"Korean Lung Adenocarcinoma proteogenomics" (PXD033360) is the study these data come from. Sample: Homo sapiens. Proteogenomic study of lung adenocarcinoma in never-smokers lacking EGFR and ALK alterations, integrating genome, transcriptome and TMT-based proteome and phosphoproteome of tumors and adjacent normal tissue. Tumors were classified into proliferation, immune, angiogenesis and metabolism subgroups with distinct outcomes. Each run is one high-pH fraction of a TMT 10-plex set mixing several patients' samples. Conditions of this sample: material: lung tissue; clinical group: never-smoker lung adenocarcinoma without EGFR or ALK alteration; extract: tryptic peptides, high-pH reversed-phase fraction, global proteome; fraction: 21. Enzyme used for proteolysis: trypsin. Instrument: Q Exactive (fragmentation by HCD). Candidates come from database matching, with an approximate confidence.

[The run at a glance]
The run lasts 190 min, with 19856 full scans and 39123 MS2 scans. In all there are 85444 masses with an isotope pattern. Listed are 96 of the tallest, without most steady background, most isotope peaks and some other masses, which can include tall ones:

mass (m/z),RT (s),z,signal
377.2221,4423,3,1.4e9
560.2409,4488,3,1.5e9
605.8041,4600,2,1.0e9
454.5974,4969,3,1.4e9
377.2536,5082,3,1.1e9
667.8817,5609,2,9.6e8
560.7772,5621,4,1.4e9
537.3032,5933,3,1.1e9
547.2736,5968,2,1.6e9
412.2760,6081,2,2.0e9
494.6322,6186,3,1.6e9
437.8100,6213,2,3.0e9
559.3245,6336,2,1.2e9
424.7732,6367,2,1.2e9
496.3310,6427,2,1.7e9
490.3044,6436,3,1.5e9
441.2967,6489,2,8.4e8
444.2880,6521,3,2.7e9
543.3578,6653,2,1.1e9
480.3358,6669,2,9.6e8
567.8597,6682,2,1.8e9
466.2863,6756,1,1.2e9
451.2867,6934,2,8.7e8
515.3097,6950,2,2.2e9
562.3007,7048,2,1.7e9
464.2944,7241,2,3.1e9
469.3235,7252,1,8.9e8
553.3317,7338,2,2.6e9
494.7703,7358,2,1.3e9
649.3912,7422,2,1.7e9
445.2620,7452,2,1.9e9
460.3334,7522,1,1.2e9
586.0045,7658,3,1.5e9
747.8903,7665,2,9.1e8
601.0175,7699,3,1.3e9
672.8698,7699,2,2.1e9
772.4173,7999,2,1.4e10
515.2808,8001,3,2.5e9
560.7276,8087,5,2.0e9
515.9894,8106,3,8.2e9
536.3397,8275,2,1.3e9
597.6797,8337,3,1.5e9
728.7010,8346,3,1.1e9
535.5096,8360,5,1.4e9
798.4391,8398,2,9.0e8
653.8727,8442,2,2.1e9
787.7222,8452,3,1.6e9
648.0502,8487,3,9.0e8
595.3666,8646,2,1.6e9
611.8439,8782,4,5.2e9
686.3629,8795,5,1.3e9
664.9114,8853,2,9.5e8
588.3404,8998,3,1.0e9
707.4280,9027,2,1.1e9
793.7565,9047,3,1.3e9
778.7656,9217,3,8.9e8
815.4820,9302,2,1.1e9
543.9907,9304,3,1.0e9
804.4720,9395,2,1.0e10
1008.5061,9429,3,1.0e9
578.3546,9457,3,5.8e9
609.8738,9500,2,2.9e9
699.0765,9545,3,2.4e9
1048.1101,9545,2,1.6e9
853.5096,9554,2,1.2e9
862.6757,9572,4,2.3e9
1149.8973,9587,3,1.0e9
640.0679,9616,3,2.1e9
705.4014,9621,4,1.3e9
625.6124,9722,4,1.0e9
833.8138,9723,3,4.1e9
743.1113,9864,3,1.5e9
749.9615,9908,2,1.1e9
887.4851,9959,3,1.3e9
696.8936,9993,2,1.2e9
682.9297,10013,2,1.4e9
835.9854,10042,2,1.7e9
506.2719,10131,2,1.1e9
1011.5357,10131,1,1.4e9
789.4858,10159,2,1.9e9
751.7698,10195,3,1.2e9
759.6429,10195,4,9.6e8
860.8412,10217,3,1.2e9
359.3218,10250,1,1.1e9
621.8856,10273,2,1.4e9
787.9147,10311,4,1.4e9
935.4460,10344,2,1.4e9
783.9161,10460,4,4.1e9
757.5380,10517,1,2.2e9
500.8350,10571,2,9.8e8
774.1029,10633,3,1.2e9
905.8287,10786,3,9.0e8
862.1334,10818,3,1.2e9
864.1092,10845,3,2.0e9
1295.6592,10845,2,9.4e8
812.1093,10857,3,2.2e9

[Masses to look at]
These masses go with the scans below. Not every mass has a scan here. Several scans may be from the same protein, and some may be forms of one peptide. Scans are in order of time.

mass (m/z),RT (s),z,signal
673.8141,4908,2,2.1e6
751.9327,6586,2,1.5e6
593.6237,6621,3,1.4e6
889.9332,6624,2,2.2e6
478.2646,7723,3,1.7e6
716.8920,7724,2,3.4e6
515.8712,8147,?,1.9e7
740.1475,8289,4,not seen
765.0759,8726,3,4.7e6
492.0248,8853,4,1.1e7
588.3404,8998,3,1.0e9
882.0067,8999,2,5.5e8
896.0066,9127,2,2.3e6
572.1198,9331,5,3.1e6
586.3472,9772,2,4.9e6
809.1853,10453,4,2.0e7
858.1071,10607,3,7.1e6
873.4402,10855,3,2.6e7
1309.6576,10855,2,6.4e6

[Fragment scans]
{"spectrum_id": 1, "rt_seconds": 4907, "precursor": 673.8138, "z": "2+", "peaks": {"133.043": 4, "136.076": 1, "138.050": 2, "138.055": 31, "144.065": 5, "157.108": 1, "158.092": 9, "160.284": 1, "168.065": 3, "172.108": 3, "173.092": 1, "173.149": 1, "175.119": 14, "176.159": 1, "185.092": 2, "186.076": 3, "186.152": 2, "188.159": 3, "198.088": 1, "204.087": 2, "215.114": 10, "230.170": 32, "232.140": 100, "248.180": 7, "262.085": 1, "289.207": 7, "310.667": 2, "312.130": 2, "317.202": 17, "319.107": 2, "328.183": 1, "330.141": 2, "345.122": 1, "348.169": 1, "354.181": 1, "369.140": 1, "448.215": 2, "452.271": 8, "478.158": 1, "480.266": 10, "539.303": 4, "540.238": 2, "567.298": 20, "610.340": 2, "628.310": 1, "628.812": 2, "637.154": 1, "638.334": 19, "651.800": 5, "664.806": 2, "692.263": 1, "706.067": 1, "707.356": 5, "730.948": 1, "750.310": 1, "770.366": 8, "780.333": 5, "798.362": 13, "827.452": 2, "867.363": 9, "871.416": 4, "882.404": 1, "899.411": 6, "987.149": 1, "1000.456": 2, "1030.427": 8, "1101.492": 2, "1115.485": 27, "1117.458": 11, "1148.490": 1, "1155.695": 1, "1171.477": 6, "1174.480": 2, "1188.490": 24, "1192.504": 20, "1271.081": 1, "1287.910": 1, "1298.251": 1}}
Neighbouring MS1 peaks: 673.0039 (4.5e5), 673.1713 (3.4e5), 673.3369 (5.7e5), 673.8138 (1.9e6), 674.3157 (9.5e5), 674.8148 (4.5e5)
Explained peaks:
* 232.14 = y(2)
* 230.17 = whole tag
* 1115.49 = b(8)
* 567.30 = b(3)
* 638.33 = b(4)
* 317.20 = b(1)
* 175.12 = y(1)
* 798.36 = b(5)
* 215.11 = y(2)-NH3
* 480.27 = b(2)
* 158.09 = y(1)-NH3
* 867.36 = y(8)
* 452.27 = a(2)
* 770.37 = a(5)
* 1030.43 = y(9)
* 289.21 = a(1)
* 899.41 = b(6)
* 780.33 = y(7)
* 539.30 = a(3)
* 133.04 = Imm-C(cam)
* 871.42 = a(6)
* 1000.46 = b(7)
* 330.14 = y(3)-NH3
* 319.11 = int. SAC(cam)
* 610.34 = a(4)
* 448.22 = y(4)
* 664.81 = prec-H2O++
* 136.08 = Imm-Y
* 262.09 = int. C(cam)T
* 478.16 = int. C(cam)TTD
* 692.26 = y(6)-NH3
* 157.11 = y(1)-H2O
Top hit: (tmt)-SYSAC(cam)TTDGR, probability 0.99

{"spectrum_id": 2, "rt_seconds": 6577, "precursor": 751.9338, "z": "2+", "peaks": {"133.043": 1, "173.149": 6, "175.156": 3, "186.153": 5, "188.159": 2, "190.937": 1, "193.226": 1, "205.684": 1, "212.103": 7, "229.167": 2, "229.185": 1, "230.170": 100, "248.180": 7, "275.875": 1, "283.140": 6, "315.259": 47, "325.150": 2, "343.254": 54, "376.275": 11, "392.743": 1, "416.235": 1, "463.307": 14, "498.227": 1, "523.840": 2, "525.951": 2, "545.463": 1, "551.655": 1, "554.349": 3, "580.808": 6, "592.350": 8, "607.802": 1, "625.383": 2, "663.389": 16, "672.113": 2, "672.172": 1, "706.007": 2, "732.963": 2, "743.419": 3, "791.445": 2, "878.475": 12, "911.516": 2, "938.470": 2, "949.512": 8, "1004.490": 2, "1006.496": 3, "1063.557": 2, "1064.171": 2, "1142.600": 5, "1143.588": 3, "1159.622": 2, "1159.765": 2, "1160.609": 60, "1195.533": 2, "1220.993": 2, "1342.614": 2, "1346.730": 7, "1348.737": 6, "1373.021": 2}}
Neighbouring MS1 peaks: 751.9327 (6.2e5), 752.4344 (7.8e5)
Explained peaks:
* 230.17 = whole tag
* 1160.61 = y(9)
* 343.25 = b(1)
* 315.26 = a(1)
* 663.39 = y(4)
* 463.31 = y(2)
* 878.48 = y(6)
* 376.28 = y(1)
* 592.35 = y(3)
* 949.51 = y(7)
* 212.10 = int. PN
* 580.81 = y(9)++
* 283.14 = int. PNA
* 1142.60 = y(9)-H2O
* 1143.59 = y(9)-NH3
* 743.42 = prec-NH3++
* 554.35 = b(3)
* 791.45 = y(5)
* 1063.56 = y(8)
* 911.52 = b(7)
* 625.38 = b(4)
* 498.23 = int. PNASQ
Top hit: (tmt)-IPNASQAESK(tmt), probability 0.99

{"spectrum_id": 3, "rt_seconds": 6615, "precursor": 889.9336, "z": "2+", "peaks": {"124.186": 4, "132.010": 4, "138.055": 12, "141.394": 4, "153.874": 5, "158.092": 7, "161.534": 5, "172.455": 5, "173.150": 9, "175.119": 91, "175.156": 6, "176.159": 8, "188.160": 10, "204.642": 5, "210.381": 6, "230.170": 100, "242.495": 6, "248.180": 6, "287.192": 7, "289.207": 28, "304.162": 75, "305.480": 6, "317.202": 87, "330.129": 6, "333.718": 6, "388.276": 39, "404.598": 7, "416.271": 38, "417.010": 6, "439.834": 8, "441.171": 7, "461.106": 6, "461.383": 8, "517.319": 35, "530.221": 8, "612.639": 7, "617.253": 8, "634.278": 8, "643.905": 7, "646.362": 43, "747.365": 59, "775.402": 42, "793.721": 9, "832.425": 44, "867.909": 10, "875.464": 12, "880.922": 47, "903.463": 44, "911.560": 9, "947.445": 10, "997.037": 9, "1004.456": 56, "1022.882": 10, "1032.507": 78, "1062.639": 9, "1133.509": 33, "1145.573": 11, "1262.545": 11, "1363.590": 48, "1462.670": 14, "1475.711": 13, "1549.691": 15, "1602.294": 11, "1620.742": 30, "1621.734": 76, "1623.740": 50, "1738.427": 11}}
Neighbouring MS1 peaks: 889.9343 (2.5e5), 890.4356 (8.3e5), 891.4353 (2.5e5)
Explained peaks:
* 230.17 = whole tag
* 175.12 = y(1)
* 317.20 = b(1)
* 1032.51 = b(8)
* 304.16 = y(2)
* 747.37 = y(6)
* 1004.46 = y(9)
* 1363.59 = y(12)
* 880.92 = prec-H2O++
* 903.46 = b(7)
* 832.43 = b(6)
* 646.36 = b(4)
* 775.40 = b(5)
* 388.28 = a(2)
* 416.27 = b(2)
* 517.32 = b(3)
* 1133.51 = y(10)
* 289.21 = a(1)
* 1462.67 = y(13)
* 1475.71 = b(12)
* 875.46 = a(7)
* 1262.55 = y(11)
* 947.45 = y(8)
* 617.25 = y(5)-NH3
* 530.22 = y(4)-NH3
* 634.28 = y(5)
* 158.09 = y(1)-NH3
Top hit: (tmt)-SVTEQ(deam)GAELSNEER, probability 0.99

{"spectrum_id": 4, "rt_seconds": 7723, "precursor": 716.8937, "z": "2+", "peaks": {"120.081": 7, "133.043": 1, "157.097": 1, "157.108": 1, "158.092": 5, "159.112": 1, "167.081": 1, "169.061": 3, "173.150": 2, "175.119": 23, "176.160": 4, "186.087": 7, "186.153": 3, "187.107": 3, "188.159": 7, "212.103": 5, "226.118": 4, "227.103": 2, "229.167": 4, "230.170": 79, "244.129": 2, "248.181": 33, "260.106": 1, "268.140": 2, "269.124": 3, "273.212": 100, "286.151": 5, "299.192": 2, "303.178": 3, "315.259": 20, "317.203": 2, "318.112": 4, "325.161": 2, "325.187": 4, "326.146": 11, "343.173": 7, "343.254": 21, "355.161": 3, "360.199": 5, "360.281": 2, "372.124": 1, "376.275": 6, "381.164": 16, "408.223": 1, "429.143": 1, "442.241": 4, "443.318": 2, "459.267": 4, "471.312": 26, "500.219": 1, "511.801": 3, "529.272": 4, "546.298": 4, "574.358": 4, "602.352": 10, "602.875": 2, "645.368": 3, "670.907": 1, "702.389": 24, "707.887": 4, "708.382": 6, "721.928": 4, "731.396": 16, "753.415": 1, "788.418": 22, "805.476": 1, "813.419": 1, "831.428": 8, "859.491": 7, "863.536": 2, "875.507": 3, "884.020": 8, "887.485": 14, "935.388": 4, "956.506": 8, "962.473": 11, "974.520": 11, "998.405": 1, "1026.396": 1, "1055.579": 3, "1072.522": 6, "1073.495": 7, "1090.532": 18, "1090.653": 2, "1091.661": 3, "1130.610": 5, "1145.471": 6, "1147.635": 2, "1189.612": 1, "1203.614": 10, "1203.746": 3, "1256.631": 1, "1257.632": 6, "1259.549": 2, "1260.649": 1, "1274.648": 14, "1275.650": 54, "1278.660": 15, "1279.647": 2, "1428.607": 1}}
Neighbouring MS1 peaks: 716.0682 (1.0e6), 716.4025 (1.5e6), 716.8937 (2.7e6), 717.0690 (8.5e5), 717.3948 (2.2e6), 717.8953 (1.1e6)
Explained peaks:
* 230.17 = whole tag
* 471.31 = b(2)
* 702.39 = y(7)
* 175.12 = y(1)
* 788.42 = b(5)
* 343.25 = b(1)
* 315.26 = a(1)
* 1090.53 = y(10)
* 731.40 = b(4)
* 887.49 = b(6)
* 962.47 = y(9)
* 974.52 = b(7)
* 602.35 = b(3)
* 956.51 = b(7)-H2O
* 831.43 = y(8)
* 343.17 = y(3)-NH3
* 1073.50 = y(10)-NH3
* 859.49 = a(6)
* 708.38 = prec-NH3++
* 1072.52 = y(10)-H2O
* 360.20 = y(3)
* 158.09 = y(1)-NH3
* 286.15 = y(2)-NH3
* 1130.61 = b(9)
* 226.12 = int. GVS-H2O
* 546.30 = y(5)
* 459.27 = y(4)
* 707.89 = prec-H2O++
* 529.27 = y(5)-NH3
* 442.24 = y(4)-NH3
* 574.36 = a(3)
* 318.11 = int. MEG
* 1055.58 = b(8)-H2O
* 645.37 = y(6)
* 303.18 = y(2)
* 443.32 = a(2)
* 244.13 = int. GVS
* 157.11 = y(1)-H2O
* 813.42 = y(8)-H2O
Top hit: (tmt)-LQMEGVSVGQR, probability 0.99

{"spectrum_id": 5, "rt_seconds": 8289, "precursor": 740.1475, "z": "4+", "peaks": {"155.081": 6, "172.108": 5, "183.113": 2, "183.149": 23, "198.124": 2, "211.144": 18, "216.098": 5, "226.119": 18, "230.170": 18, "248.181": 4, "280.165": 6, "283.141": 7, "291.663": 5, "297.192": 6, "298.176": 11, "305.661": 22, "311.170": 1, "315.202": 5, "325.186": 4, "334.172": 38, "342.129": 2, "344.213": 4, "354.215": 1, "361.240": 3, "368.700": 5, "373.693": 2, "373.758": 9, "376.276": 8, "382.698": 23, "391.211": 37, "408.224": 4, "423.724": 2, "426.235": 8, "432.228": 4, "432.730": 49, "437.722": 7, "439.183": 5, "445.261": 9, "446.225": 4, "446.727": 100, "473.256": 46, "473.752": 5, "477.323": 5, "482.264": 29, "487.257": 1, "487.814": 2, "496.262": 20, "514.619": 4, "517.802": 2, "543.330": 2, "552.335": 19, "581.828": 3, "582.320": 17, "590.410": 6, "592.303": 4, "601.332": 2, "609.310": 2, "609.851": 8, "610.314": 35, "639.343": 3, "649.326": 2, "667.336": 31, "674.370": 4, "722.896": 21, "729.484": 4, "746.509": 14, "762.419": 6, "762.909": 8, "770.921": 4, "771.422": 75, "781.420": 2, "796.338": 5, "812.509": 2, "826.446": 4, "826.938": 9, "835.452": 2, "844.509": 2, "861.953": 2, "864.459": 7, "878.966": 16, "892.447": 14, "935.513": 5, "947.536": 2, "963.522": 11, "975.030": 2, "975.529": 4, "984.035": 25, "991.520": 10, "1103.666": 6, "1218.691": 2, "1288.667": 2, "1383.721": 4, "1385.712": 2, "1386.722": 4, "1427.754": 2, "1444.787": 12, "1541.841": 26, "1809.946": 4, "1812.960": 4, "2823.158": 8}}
Explained peaks:
* 446.73 = b(7)++
* 771.42 = y(11)++
* 473.26 = b(3)
* 334.17 = b(5)++
* 610.31 = b(4)
* 667.34 = b(5)
* 482.26 = y(10)+++
* 1541.84 = y(11)
* 984.04 = y(15)++
* 382.70 = b(6)++
* 183.15 = int. PL-CO
* 305.66 = b(4)++
* 722.90 = y(10)++
* 496.26 = b(8)++
* 552.34 = y(7)++
* 230.17 = whole tag
* 226.12 = int. PQ
* 211.14 = int. PL
* 582.32 = a(4)
* 878.97 = y(13)++
* 892.45 = b(7)
* 746.51 = y(4)
* 1444.79 = y(10)
* 298.18 = int. PLS
* 963.52 = a(8)
* 991.52 = b(8)
* 373.76 = y(4)++
* 826.94 = y(12)-NH3++
* 445.26 = a(3)
* 426.24 = int. PLSQ
* 762.91 = y(11)-NH3++
* 376.28 = y(1)
* 609.85 = y(8)++
* 283.14 = int. GPQ
* 437.72 = b(7)-H2O++
* 1103.67 = y(7)
* 590.41 = y(3)
* 762.42 = y(11)-H2O++
* 280.17 = int. PLS-H2O
* 155.08 = int. GP
* 935.51 = y(14)++
* 216.10 = int. SQ
* 477.32 = y(2)
* 439.18 = int. PPED
* 674.37 = y(9)++
* 514.62 = y(11)+++
* 325.19 = int. PQV
* 975.53 = y(15)-NH3++
* 592.30 = b(4)-H2O
* 826.45 = y(12)-H2O++
* 344.21 = b(2)
* 729.48 = y(4)-NH3
* 639.34 = a(5)
* 198.12 = int. PQ-CO
* 342.13 = int. PED
* 649.33 = b(5)-H2O
* 975.03 = y(15)-H2O++
* 373.69 = b(6)-H2O++
* 601.33 = b(10)++
* 835.45 = y(12)++
* 1218.69 = y(8)
* 543.33 = y(7)-H2O++
* 844.51 = y(5)-NH3
* 487.81 = y(6)++
* 1427.75 = y(10)-NH3
* 487.26 = b(8)-H2O++
Top hit: (tmt)-GGEHGPQVPLSQPPEDELDRLTK(tmt), probability 0.99

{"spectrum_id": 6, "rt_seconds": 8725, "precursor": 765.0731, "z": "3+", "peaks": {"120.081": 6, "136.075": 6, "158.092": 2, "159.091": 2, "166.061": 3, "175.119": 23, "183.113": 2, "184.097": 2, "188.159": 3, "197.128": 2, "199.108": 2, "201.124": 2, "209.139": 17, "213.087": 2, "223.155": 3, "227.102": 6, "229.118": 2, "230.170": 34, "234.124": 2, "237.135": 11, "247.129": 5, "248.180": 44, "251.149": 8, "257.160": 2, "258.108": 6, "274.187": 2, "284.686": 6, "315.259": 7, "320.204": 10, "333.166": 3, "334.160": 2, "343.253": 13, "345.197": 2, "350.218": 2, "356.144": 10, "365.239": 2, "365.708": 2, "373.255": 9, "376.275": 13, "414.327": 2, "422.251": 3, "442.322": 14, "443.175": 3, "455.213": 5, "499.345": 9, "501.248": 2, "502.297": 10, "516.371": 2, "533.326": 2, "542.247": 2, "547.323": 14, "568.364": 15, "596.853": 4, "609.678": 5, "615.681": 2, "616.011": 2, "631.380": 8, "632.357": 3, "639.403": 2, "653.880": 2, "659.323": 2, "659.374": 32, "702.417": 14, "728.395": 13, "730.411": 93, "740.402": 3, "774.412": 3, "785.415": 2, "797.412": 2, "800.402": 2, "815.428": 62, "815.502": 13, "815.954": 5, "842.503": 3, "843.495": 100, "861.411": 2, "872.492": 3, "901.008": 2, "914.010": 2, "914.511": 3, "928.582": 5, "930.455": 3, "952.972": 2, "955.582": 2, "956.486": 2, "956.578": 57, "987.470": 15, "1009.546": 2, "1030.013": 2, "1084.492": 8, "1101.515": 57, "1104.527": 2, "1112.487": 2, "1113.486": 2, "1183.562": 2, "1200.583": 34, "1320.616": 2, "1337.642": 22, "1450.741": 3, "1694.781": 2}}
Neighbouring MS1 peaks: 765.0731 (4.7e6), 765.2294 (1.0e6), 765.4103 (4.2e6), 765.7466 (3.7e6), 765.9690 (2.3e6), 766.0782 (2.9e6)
Explained peaks:
* 843.50 = b(6)
* 730.41 = b(5)
* 815.43 = y(7)
* 956.58 = b(7)
* 1101.52 = y(10)
* 1200.58 = y(11)
* 230.17 = whole tag
* 659.37 = b(4)
* 175.12 = y(1)
* 1337.64 = y(12)
* 209.14 = int. HV-CO
* 987.47 = y(9)
* 442.32 = b(2)
* 547.32 = b(8)++
* 702.42 = a(5)
* 343.25 = b(1)
* 728.40 = y(6)
* 815.50 = a(6)
* 237.14 = int. HV
* 356.14 = int. PEE
* 502.30 = y(4)
* 499.35 = b(3)
* 373.26 = y(3)
* 1084.49 = y(10)-NH3
* 631.38 = a(4)
* 251.15 = int. IH
* 315.26 = a(1)
* 227.10 = int. PE
* 455.21 = int. PEEV
* 928.58 = a(7)
* 596.85 = b(9)++
* 930.46 = y(8)
* 223.16 = int. IH-CO
* 774.41 = b(13)-H2O++
* 443.18 = int. SPEE
* 1183.56 = y(11)-NH3
* 797.41 = y(7)-H2O
* 201.12 = int. EV-CO
* 158.09 = y(1)-NH3
* 414.33 = a(2)
* 229.12 = int. EV
* 274.19 = y(2)
* 1320.62 = y(12)-NH3
* 350.22 = int. IHV
* 653.88 = b(10)++
* 257.16 = y(2)-NH3
* 199.11 = int. PE-CO
Top hit: (tmt)-LVGC(cam)AIIHVNGDSPEEVVR, probability 0.90

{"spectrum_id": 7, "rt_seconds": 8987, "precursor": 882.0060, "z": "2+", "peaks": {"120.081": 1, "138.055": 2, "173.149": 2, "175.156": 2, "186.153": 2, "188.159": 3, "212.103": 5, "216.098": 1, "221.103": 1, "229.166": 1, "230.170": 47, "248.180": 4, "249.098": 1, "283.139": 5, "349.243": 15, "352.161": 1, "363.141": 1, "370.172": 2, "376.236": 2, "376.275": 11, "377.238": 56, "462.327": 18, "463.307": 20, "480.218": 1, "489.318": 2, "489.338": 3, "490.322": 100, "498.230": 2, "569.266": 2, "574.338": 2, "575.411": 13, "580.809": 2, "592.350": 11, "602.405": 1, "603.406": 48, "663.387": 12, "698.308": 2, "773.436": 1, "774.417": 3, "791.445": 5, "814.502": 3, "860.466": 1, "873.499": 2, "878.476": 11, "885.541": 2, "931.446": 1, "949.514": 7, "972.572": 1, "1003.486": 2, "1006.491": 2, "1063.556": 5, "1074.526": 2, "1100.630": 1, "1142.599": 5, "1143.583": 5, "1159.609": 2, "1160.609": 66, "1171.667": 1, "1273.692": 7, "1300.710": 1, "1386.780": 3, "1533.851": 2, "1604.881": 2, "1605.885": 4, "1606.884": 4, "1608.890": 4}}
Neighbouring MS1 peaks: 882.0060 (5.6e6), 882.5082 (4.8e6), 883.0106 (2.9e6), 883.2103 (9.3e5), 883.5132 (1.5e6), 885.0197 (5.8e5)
Relative to scan 2, this peptide measures about 260.14 Da heavier. Recurring here: that scan's y(3), y(4), y(5), y(6), y(7), y(8), y(9) and y(9)++. Shifted by that mass: that scan's b(1) to 603.41 (b(3) here), b(3) to 814.50 (b(5) here), b(4) to 885.54 (b(6) here), b(7) to 1171.67 (b(9) here).
Explained peaks:
* 490.32 = b(2)
* 1160.61 = y(9)
* 377.24 = b(1)
* 603.41 = b(3)
* 230.17 = whole tag
* 463.31 = y(2)
* 462.33 = a(2)
* 349.24 = a(1)
* 575.41 = a(3)
* 663.39 = y(4)
* 376.28 = y(1)
* 878.48 = y(6)
* 592.35 = y(3)
* 949.51 = y(7)
* 1273.69 = y(10)
* 212.10 = int. PN
* 1063.56 = y(8)
* 1142.60 = y(9)-H2O
* 1143.58 = y(9)-NH3
* 283.14 = int. PNA
* 791.45 = y(5)
* 814.50 = b(5)
* 1386.78 = y(11)
* 774.42 = y(5)-NH3
* 370.17 = int. PNAS
* 569.27 = int. PNASQA
* 873.50 = prec-NH3++
* 498.23 = int. PNASQ
* 580.81 = y(9)++
* 885.54 = b(6)
* 574.34 = y(3)-H2O
* 1300.71 = b(10)
* 1100.63 = b(8)
* 972.57 = b(7)
* 773.44 = y(5)-H2O
* 860.47 = y(6)-H2O
* 1171.67 = b(9)
* 120.08 = Imm-F
* 216.10 = int. SQ
Top hit: (tmt)-FLIPNASQAESK(tmt), probability 0.99

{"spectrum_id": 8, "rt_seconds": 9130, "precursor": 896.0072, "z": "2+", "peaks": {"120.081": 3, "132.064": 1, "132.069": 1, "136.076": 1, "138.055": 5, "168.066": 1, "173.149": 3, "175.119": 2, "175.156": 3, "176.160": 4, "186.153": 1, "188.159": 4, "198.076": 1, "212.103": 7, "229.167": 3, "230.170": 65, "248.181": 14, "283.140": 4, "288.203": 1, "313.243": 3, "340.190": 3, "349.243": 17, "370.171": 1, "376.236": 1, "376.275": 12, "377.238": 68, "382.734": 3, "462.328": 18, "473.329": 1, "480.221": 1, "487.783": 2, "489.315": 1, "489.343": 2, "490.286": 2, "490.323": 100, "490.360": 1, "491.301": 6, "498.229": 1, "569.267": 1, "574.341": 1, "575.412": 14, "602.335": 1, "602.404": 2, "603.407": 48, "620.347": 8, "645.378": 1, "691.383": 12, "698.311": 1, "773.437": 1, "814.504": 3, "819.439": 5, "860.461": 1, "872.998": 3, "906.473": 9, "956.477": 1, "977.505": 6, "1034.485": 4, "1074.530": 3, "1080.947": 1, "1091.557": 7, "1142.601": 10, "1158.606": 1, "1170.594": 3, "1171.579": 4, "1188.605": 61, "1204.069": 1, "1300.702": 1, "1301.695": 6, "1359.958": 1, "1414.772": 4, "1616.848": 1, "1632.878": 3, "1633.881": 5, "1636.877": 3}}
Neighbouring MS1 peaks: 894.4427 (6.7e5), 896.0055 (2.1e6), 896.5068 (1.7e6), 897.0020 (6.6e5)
Relative to scan 7, the neutral mass is about 28.00 Da heavier. Shared peaks include that scan's b(1), b(2), b(3), b(5), b(10) and y(1). Shifted by that mass: that scan's y(2) to 491.30, y(3) to 620.35, y(4) to 691.38, y(5) to 819.44, y(6) to 906.47.
Explained peaks:
* 490.32 = b(2)
* 377.24 = b(1)
* 230.17 = whole tag
* 1188.61 = y(9)
* 603.41 = b(3)
* 462.33 = a(2)
* 349.24 = a(1)
* 575.41 = a(3)
* 691.38 = y(4)
* 376.28 = y(1)
* 906.47 = y(6)
* 620.35 = y(3)
* 212.10 = int. PN
* 1091.56 = y(8)
* 491.30 = y(2)
* 1301.70 = y(10)
* 977.51 = y(7)
* 819.44 = y(5)
* 1171.58 = y(9)-NH3
* 283.14 = int. PNA
* 1414.77 = y(11)
* 814.50 = b(5)
* 1170.59 = y(9)-H2O
* 120.08 = Imm-F
* 1074.53 = y(8)-NH3
* 569.27 = int. PNASQA
* 498.23 = int. PNASQ
* 1300.70 = b(10)
* 370.17 = int. PNAS
* 602.34 = y(3)-H2O
Top hit: (tmt)-FLIPNASQAES(fo)K(tmt), probability 0.90

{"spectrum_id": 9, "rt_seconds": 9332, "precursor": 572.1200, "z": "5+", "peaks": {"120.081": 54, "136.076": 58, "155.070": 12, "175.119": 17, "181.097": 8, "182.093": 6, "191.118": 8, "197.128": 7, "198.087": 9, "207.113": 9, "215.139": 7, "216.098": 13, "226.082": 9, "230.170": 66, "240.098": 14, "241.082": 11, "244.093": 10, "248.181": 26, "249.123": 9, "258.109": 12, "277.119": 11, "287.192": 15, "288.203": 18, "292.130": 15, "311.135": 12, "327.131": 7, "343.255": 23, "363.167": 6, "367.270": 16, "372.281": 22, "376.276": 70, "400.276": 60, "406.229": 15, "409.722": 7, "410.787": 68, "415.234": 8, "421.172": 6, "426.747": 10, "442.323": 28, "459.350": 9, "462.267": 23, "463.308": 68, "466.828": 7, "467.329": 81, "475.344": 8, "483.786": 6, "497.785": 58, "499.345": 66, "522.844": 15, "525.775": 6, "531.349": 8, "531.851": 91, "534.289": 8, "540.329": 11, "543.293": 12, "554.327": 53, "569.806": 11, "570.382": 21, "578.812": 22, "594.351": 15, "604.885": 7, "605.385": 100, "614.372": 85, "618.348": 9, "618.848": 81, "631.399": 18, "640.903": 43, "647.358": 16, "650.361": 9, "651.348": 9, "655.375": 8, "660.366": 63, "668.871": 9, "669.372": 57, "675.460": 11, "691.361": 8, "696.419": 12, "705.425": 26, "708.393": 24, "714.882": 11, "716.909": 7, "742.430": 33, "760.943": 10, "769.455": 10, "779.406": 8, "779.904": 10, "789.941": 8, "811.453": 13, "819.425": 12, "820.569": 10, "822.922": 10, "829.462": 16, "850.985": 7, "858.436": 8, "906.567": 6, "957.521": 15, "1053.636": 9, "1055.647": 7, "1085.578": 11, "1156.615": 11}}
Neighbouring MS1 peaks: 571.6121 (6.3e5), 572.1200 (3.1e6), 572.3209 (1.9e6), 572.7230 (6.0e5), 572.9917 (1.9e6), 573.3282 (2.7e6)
Explained peaks:
* 605.39 = y(6)++
* 531.85 = y(5)++
* 614.37 = b(4)
* 467.33 = y(4)++
* 376.28 = y(1)
* 410.79 = y(3)++
* 230.17 = whole tag
* 499.35 = b(3)
* 400.28 = b(2)
* 136.08 = Imm-Y
* 120.08 = Imm-F
* 640.90 = y(7)++
* 742.43 = b(5)
* 705.43 = y(8)++
* 372.28 = a(2)
* 829.46 = b(6)
* 367.27 = y(2)++
* 522.84 = y(5)-H2O++
* 287.19 = b(1)
* 957.52 = b(7)
* 292.13 = int. YQ
* 240.10 = int. QE-H2O
* 811.45 = b(6)-H2O
* 216.10 = int. QS
* 258.11 = int. QE
* 696.42 = y(8)-H2O++
* 1156.62 = b(9)
* 1085.58 = b(8)
* 277.12 = int. FE
* 244.09 = int. DQ
* 769.46 = y(9)++
* 760.94 = y(9)-NH3++
* 820.57 = y(3)
* 249.12 = int. FE-CO
* 198.09 = int. QS-H2O
* 850.99 = y(10)++
* 421.17 = int. YQE
* 363.17 = int. QAY
Top hit: (tmt)-GIVDQSQQAYQEAFEISK(tmt)K(tmt), probability 0.99

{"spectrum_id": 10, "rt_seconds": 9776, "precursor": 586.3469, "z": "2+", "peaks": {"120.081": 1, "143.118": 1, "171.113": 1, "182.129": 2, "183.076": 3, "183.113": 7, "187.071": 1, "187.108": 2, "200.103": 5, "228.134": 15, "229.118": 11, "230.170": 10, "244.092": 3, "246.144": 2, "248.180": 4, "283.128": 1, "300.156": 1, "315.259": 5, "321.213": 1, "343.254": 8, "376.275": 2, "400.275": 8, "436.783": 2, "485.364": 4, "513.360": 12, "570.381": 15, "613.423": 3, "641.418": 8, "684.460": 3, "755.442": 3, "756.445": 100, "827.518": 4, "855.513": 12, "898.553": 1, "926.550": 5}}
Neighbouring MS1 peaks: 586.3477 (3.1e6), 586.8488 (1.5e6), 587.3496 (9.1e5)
Explained peaks:
* 756.45 = b(6)
* 570.38 = b(4)
* 228.13 = y(2)-H2O
* 855.51 = b(7)
* 513.36 = b(3)
* 229.12 = y(2)-NH3
* 230.17 = whole tag
* 641.42 = b(5)
* 343.25 = b(1)
* 400.28 = b(2)
* 926.55 = b(8)
* 200.10 = int. AQ
* 315.26 = a(1)
* 827.52 = a(7)
* 485.36 = a(3)
* 244.09 = int. GAD
* 613.42 = a(5)
* 246.14 = y(2)
* 300.16 = y(3)-NH3
* 898.55 = a(8)
* 143.12 = int. GL-CO
* 171.11 = int. GL
* 187.07 = int. AD
Top hit: (tmt)-LGLGADVAQV, probability 0.99

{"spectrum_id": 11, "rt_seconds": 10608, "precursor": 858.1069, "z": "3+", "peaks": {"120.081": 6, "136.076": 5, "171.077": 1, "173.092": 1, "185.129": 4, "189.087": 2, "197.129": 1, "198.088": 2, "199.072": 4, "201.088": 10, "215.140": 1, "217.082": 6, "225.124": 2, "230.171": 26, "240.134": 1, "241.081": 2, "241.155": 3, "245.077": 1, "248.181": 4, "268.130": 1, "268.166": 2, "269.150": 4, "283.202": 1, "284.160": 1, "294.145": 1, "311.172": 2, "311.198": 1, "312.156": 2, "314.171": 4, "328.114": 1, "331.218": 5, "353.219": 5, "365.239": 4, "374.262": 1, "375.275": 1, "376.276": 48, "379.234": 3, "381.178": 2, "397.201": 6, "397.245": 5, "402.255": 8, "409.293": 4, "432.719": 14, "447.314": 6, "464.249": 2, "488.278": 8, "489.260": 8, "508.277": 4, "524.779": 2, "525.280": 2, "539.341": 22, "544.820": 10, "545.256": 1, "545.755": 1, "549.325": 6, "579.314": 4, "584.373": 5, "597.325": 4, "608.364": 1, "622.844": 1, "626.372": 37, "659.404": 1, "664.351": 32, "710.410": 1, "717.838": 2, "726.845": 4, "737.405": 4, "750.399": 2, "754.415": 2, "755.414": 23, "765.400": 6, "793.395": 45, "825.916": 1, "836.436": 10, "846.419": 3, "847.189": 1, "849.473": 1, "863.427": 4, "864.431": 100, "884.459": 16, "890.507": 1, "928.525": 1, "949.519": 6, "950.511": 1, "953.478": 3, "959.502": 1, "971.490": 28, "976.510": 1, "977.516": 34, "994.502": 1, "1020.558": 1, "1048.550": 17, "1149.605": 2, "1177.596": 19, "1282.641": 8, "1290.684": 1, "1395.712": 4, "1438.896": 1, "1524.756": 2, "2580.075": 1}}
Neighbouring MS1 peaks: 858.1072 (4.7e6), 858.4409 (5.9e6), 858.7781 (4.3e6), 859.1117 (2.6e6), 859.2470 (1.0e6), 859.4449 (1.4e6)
Explained peaks:
* 864.43 = b(6)
* 376.28 = y(1)
* 793.40 = b(5)
* 626.37 = y(3)
* 977.52 = b(7)
* 664.35 = b(4)
* 971.49 = y(6)
* 230.17 = whole tag
* 755.41 = y(4)
* 539.34 = y(2)
* 1177.60 = b(9)
* 1048.55 = b(8)
* 884.46 = y(5)
* 201.09 = int. EA
* 836.44 = a(6)
* 402.26 = b(2)
* 1282.64 = y(9)
* 549.33 = b(3)
* 765.40 = a(5)
* 949.52 = a(7)
* 120.08 = Imm-F
* 217.08 = int. SE
* 331.22 = b(1)
* 136.08 = Imm-Y
* 737.41 = y(4)-H2O
* 199.07 = int. D(-h2o)T
* 1395.71 = y(10)
* 185.13 = int. AI
* 314.17 = int. EAI
* 846.42 = b(6)-H2O
* 953.48 = y(6)-H2O
* 312.16 = int. LD(-h2o)T
* 1149.61 = a(9)
* 1524.76 = y(11)
* 189.09 = int. SE-CO
* 608.36 = y(3)-H2O
* 1020.56 = a(8)
* 215.14 = int. TL
* 171.08 = int. D(-h2o)T-CO
* 1290.68 = b(10)
* 245.08 = int. DE
* 197.13 = int. TL-H2O
* 294.15 = int. LD(-h2o)T-H2O
* 173.09 = int. EA-CO
* 374.26 = a(2)
* 959.50 = b(7)-H2O
Top hit: (tmt)-TAFDEAIAELD(-h2o)TLSEESYK(tmt), probability 0.60; or (tmt)-TAFDEAIAELDT(-h2o)LSEESYK(tmt), probability 0.25; or something else, probability 0.15

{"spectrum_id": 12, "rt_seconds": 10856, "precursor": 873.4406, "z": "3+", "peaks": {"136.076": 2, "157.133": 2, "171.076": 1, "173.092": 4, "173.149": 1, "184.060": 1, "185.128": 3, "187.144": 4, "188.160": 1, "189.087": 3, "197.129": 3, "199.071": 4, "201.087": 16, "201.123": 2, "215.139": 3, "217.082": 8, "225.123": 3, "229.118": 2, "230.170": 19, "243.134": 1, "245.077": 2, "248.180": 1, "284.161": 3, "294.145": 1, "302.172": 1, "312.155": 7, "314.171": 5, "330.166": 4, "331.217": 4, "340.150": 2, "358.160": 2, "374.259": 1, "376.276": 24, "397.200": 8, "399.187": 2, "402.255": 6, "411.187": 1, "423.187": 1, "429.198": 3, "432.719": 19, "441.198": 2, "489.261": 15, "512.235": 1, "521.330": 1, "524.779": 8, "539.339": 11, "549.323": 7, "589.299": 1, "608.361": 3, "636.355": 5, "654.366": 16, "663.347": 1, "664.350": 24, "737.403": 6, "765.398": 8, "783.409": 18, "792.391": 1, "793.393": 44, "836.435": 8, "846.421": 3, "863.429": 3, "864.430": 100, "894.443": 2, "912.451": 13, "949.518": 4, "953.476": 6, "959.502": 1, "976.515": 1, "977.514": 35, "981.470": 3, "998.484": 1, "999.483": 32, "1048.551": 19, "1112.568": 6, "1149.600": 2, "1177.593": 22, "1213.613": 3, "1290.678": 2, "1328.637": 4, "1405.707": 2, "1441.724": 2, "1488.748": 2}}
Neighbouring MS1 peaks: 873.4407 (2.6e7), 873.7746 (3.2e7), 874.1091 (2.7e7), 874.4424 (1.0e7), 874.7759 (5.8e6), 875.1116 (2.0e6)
Explained peaks:
* 864.43 = b(6)
* 793.39 = b(5)
* 977.51 = b(7)
* 999.48 = y(6)
* 664.35 = b(4)
* 376.28 = y(1)
* 1177.59 = b(9)
* 230.17 = whole tag
* 1048.55 = b(8)
* 783.41 = y(4)
* 654.37 = y(3)
* 201.09 = int. EA
* 912.45 = y(5)
* 539.34 = y(2)
* 836.44 = a(6)
* 217.08 = int. DT
* 765.40 = y(4)-H2O
* 312.16 = int. LDT-H2O
* 549.32 = b(3)
* 402.26 = b(2)
* 1112.57 = y(7)
* 314.17 = int. EAI
* 636.36 = y(3)-H2O
* 330.17 = int. LDT
* 949.52 = a(7)
* 173.09 = int. EA-CO
* 1328.64 = y(9)
* 331.22 = b(1)
* 199.07 = int. DT-H2O
* 187.14 = int. TL-CO
* 215.14 = int. TL
* 189.09 = int. DT-CO
* 185.13 = int. AI
* 1213.61 = y(8)
* 284.16 = int. TLS-H2O
* 197.13 = int. TL-H2O
* 846.42 = b(6)-H2O
* 981.47 = y(6)-H2O
* 225.12 = int. EL-H2O
* 429.20 = int. DEAI
* 1149.60 = a(9)
* 229.12 = int. LD
* 340.15 = int. ELD-H2O
* 1290.68 = b(10)
* 245.08 = int. DE
* 894.44 = y(5)-H2O
* 1405.71 = b(11)
* 201.12 = int. LS
* 157.13 = int. AI-CO
* 1441.72 = y(10)
* 136.08 = Imm-Y
* 1488.75 = b(12)-H2O
* 358.16 = int. ELD
* 302.17 = int. TLS
* 374.26 = a(2)
* 959.50 = b(7)-H2O
* 243.13 = int. EL
* 521.33 = a(3)
Top hit: (tmt)-TAFDEAIAELDTLSEES(fo)YK(tmt), probability 0.90

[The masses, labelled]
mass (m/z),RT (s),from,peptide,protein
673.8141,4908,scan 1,(tmt)-SYSAC(cam)TTDGR,MMP9
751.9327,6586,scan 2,(tmt)-IPNASQAESK(tmt),YWHAZ
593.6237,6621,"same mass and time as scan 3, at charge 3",(tmt)-SVTEQ(deam)GAELSNEER,YWHAZ
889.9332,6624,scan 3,(tmt)-SVTEQ(deam)GAELSNEER,YWHAZ
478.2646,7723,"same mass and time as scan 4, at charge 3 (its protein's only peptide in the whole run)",(tmt)-LQMEGVSVGQR,TTC38 (rests on one peptide)
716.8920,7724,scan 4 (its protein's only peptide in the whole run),(tmt)-LQMEGVSVGQR,TTC38 (rests on one peptide)
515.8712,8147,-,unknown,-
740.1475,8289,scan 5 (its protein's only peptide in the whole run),(tmt)-GGEHGPQVPLSQPPEDELDRLTK(tmt),TRIP6 (rests on one peptide)
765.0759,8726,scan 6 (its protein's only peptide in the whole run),(tmt)-LVGC(cam)AIIHVNGDSPEEVVR,DHTKD1 (rests on one peptide)
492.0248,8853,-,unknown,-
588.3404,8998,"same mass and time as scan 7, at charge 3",(tmt)-FLIPNASQAESK(tmt),YWHAZ
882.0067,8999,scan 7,(tmt)-FLIPNASQAESK(tmt),YWHAZ
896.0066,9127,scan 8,(tmt)-FLIPNASQAES(fo)K(tmt),YWHAZ
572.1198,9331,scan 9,(tmt)-GIVDQSQQAYQEAFEISK(tmt)K(tmt),YWHAZ
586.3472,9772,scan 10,(tmt)-LGLGADVAQV,MMP9
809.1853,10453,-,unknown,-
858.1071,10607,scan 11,(tmt)-TAFDEAIAELD(-h2o)TLSEESYK(tmt) (site uncertain),YWHAZ
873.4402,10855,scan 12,(tmt)-TAFDEAIAELDTLSEES(fo)YK(tmt),YWHAZ
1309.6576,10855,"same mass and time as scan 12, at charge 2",(tmt)-TAFDEAIAELDTLSEES(fo)YK(tmt),YWHAZ

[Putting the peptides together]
- Scans 1 and 10: 2 peptides of Matrix metalloproteinase-9 (MMP9, P14780). These scans cover residues 240-249 and 604-613 of its 707 residues.
- Scans 2, 3, 7, 8, 9, 11 and 12: 5 peptides of 14-3-3 protein zeta/delta (YWHAZ, P63104). These scans cover residues 28-41, 104-115, 140-158 and 194-212 of its 245 residues.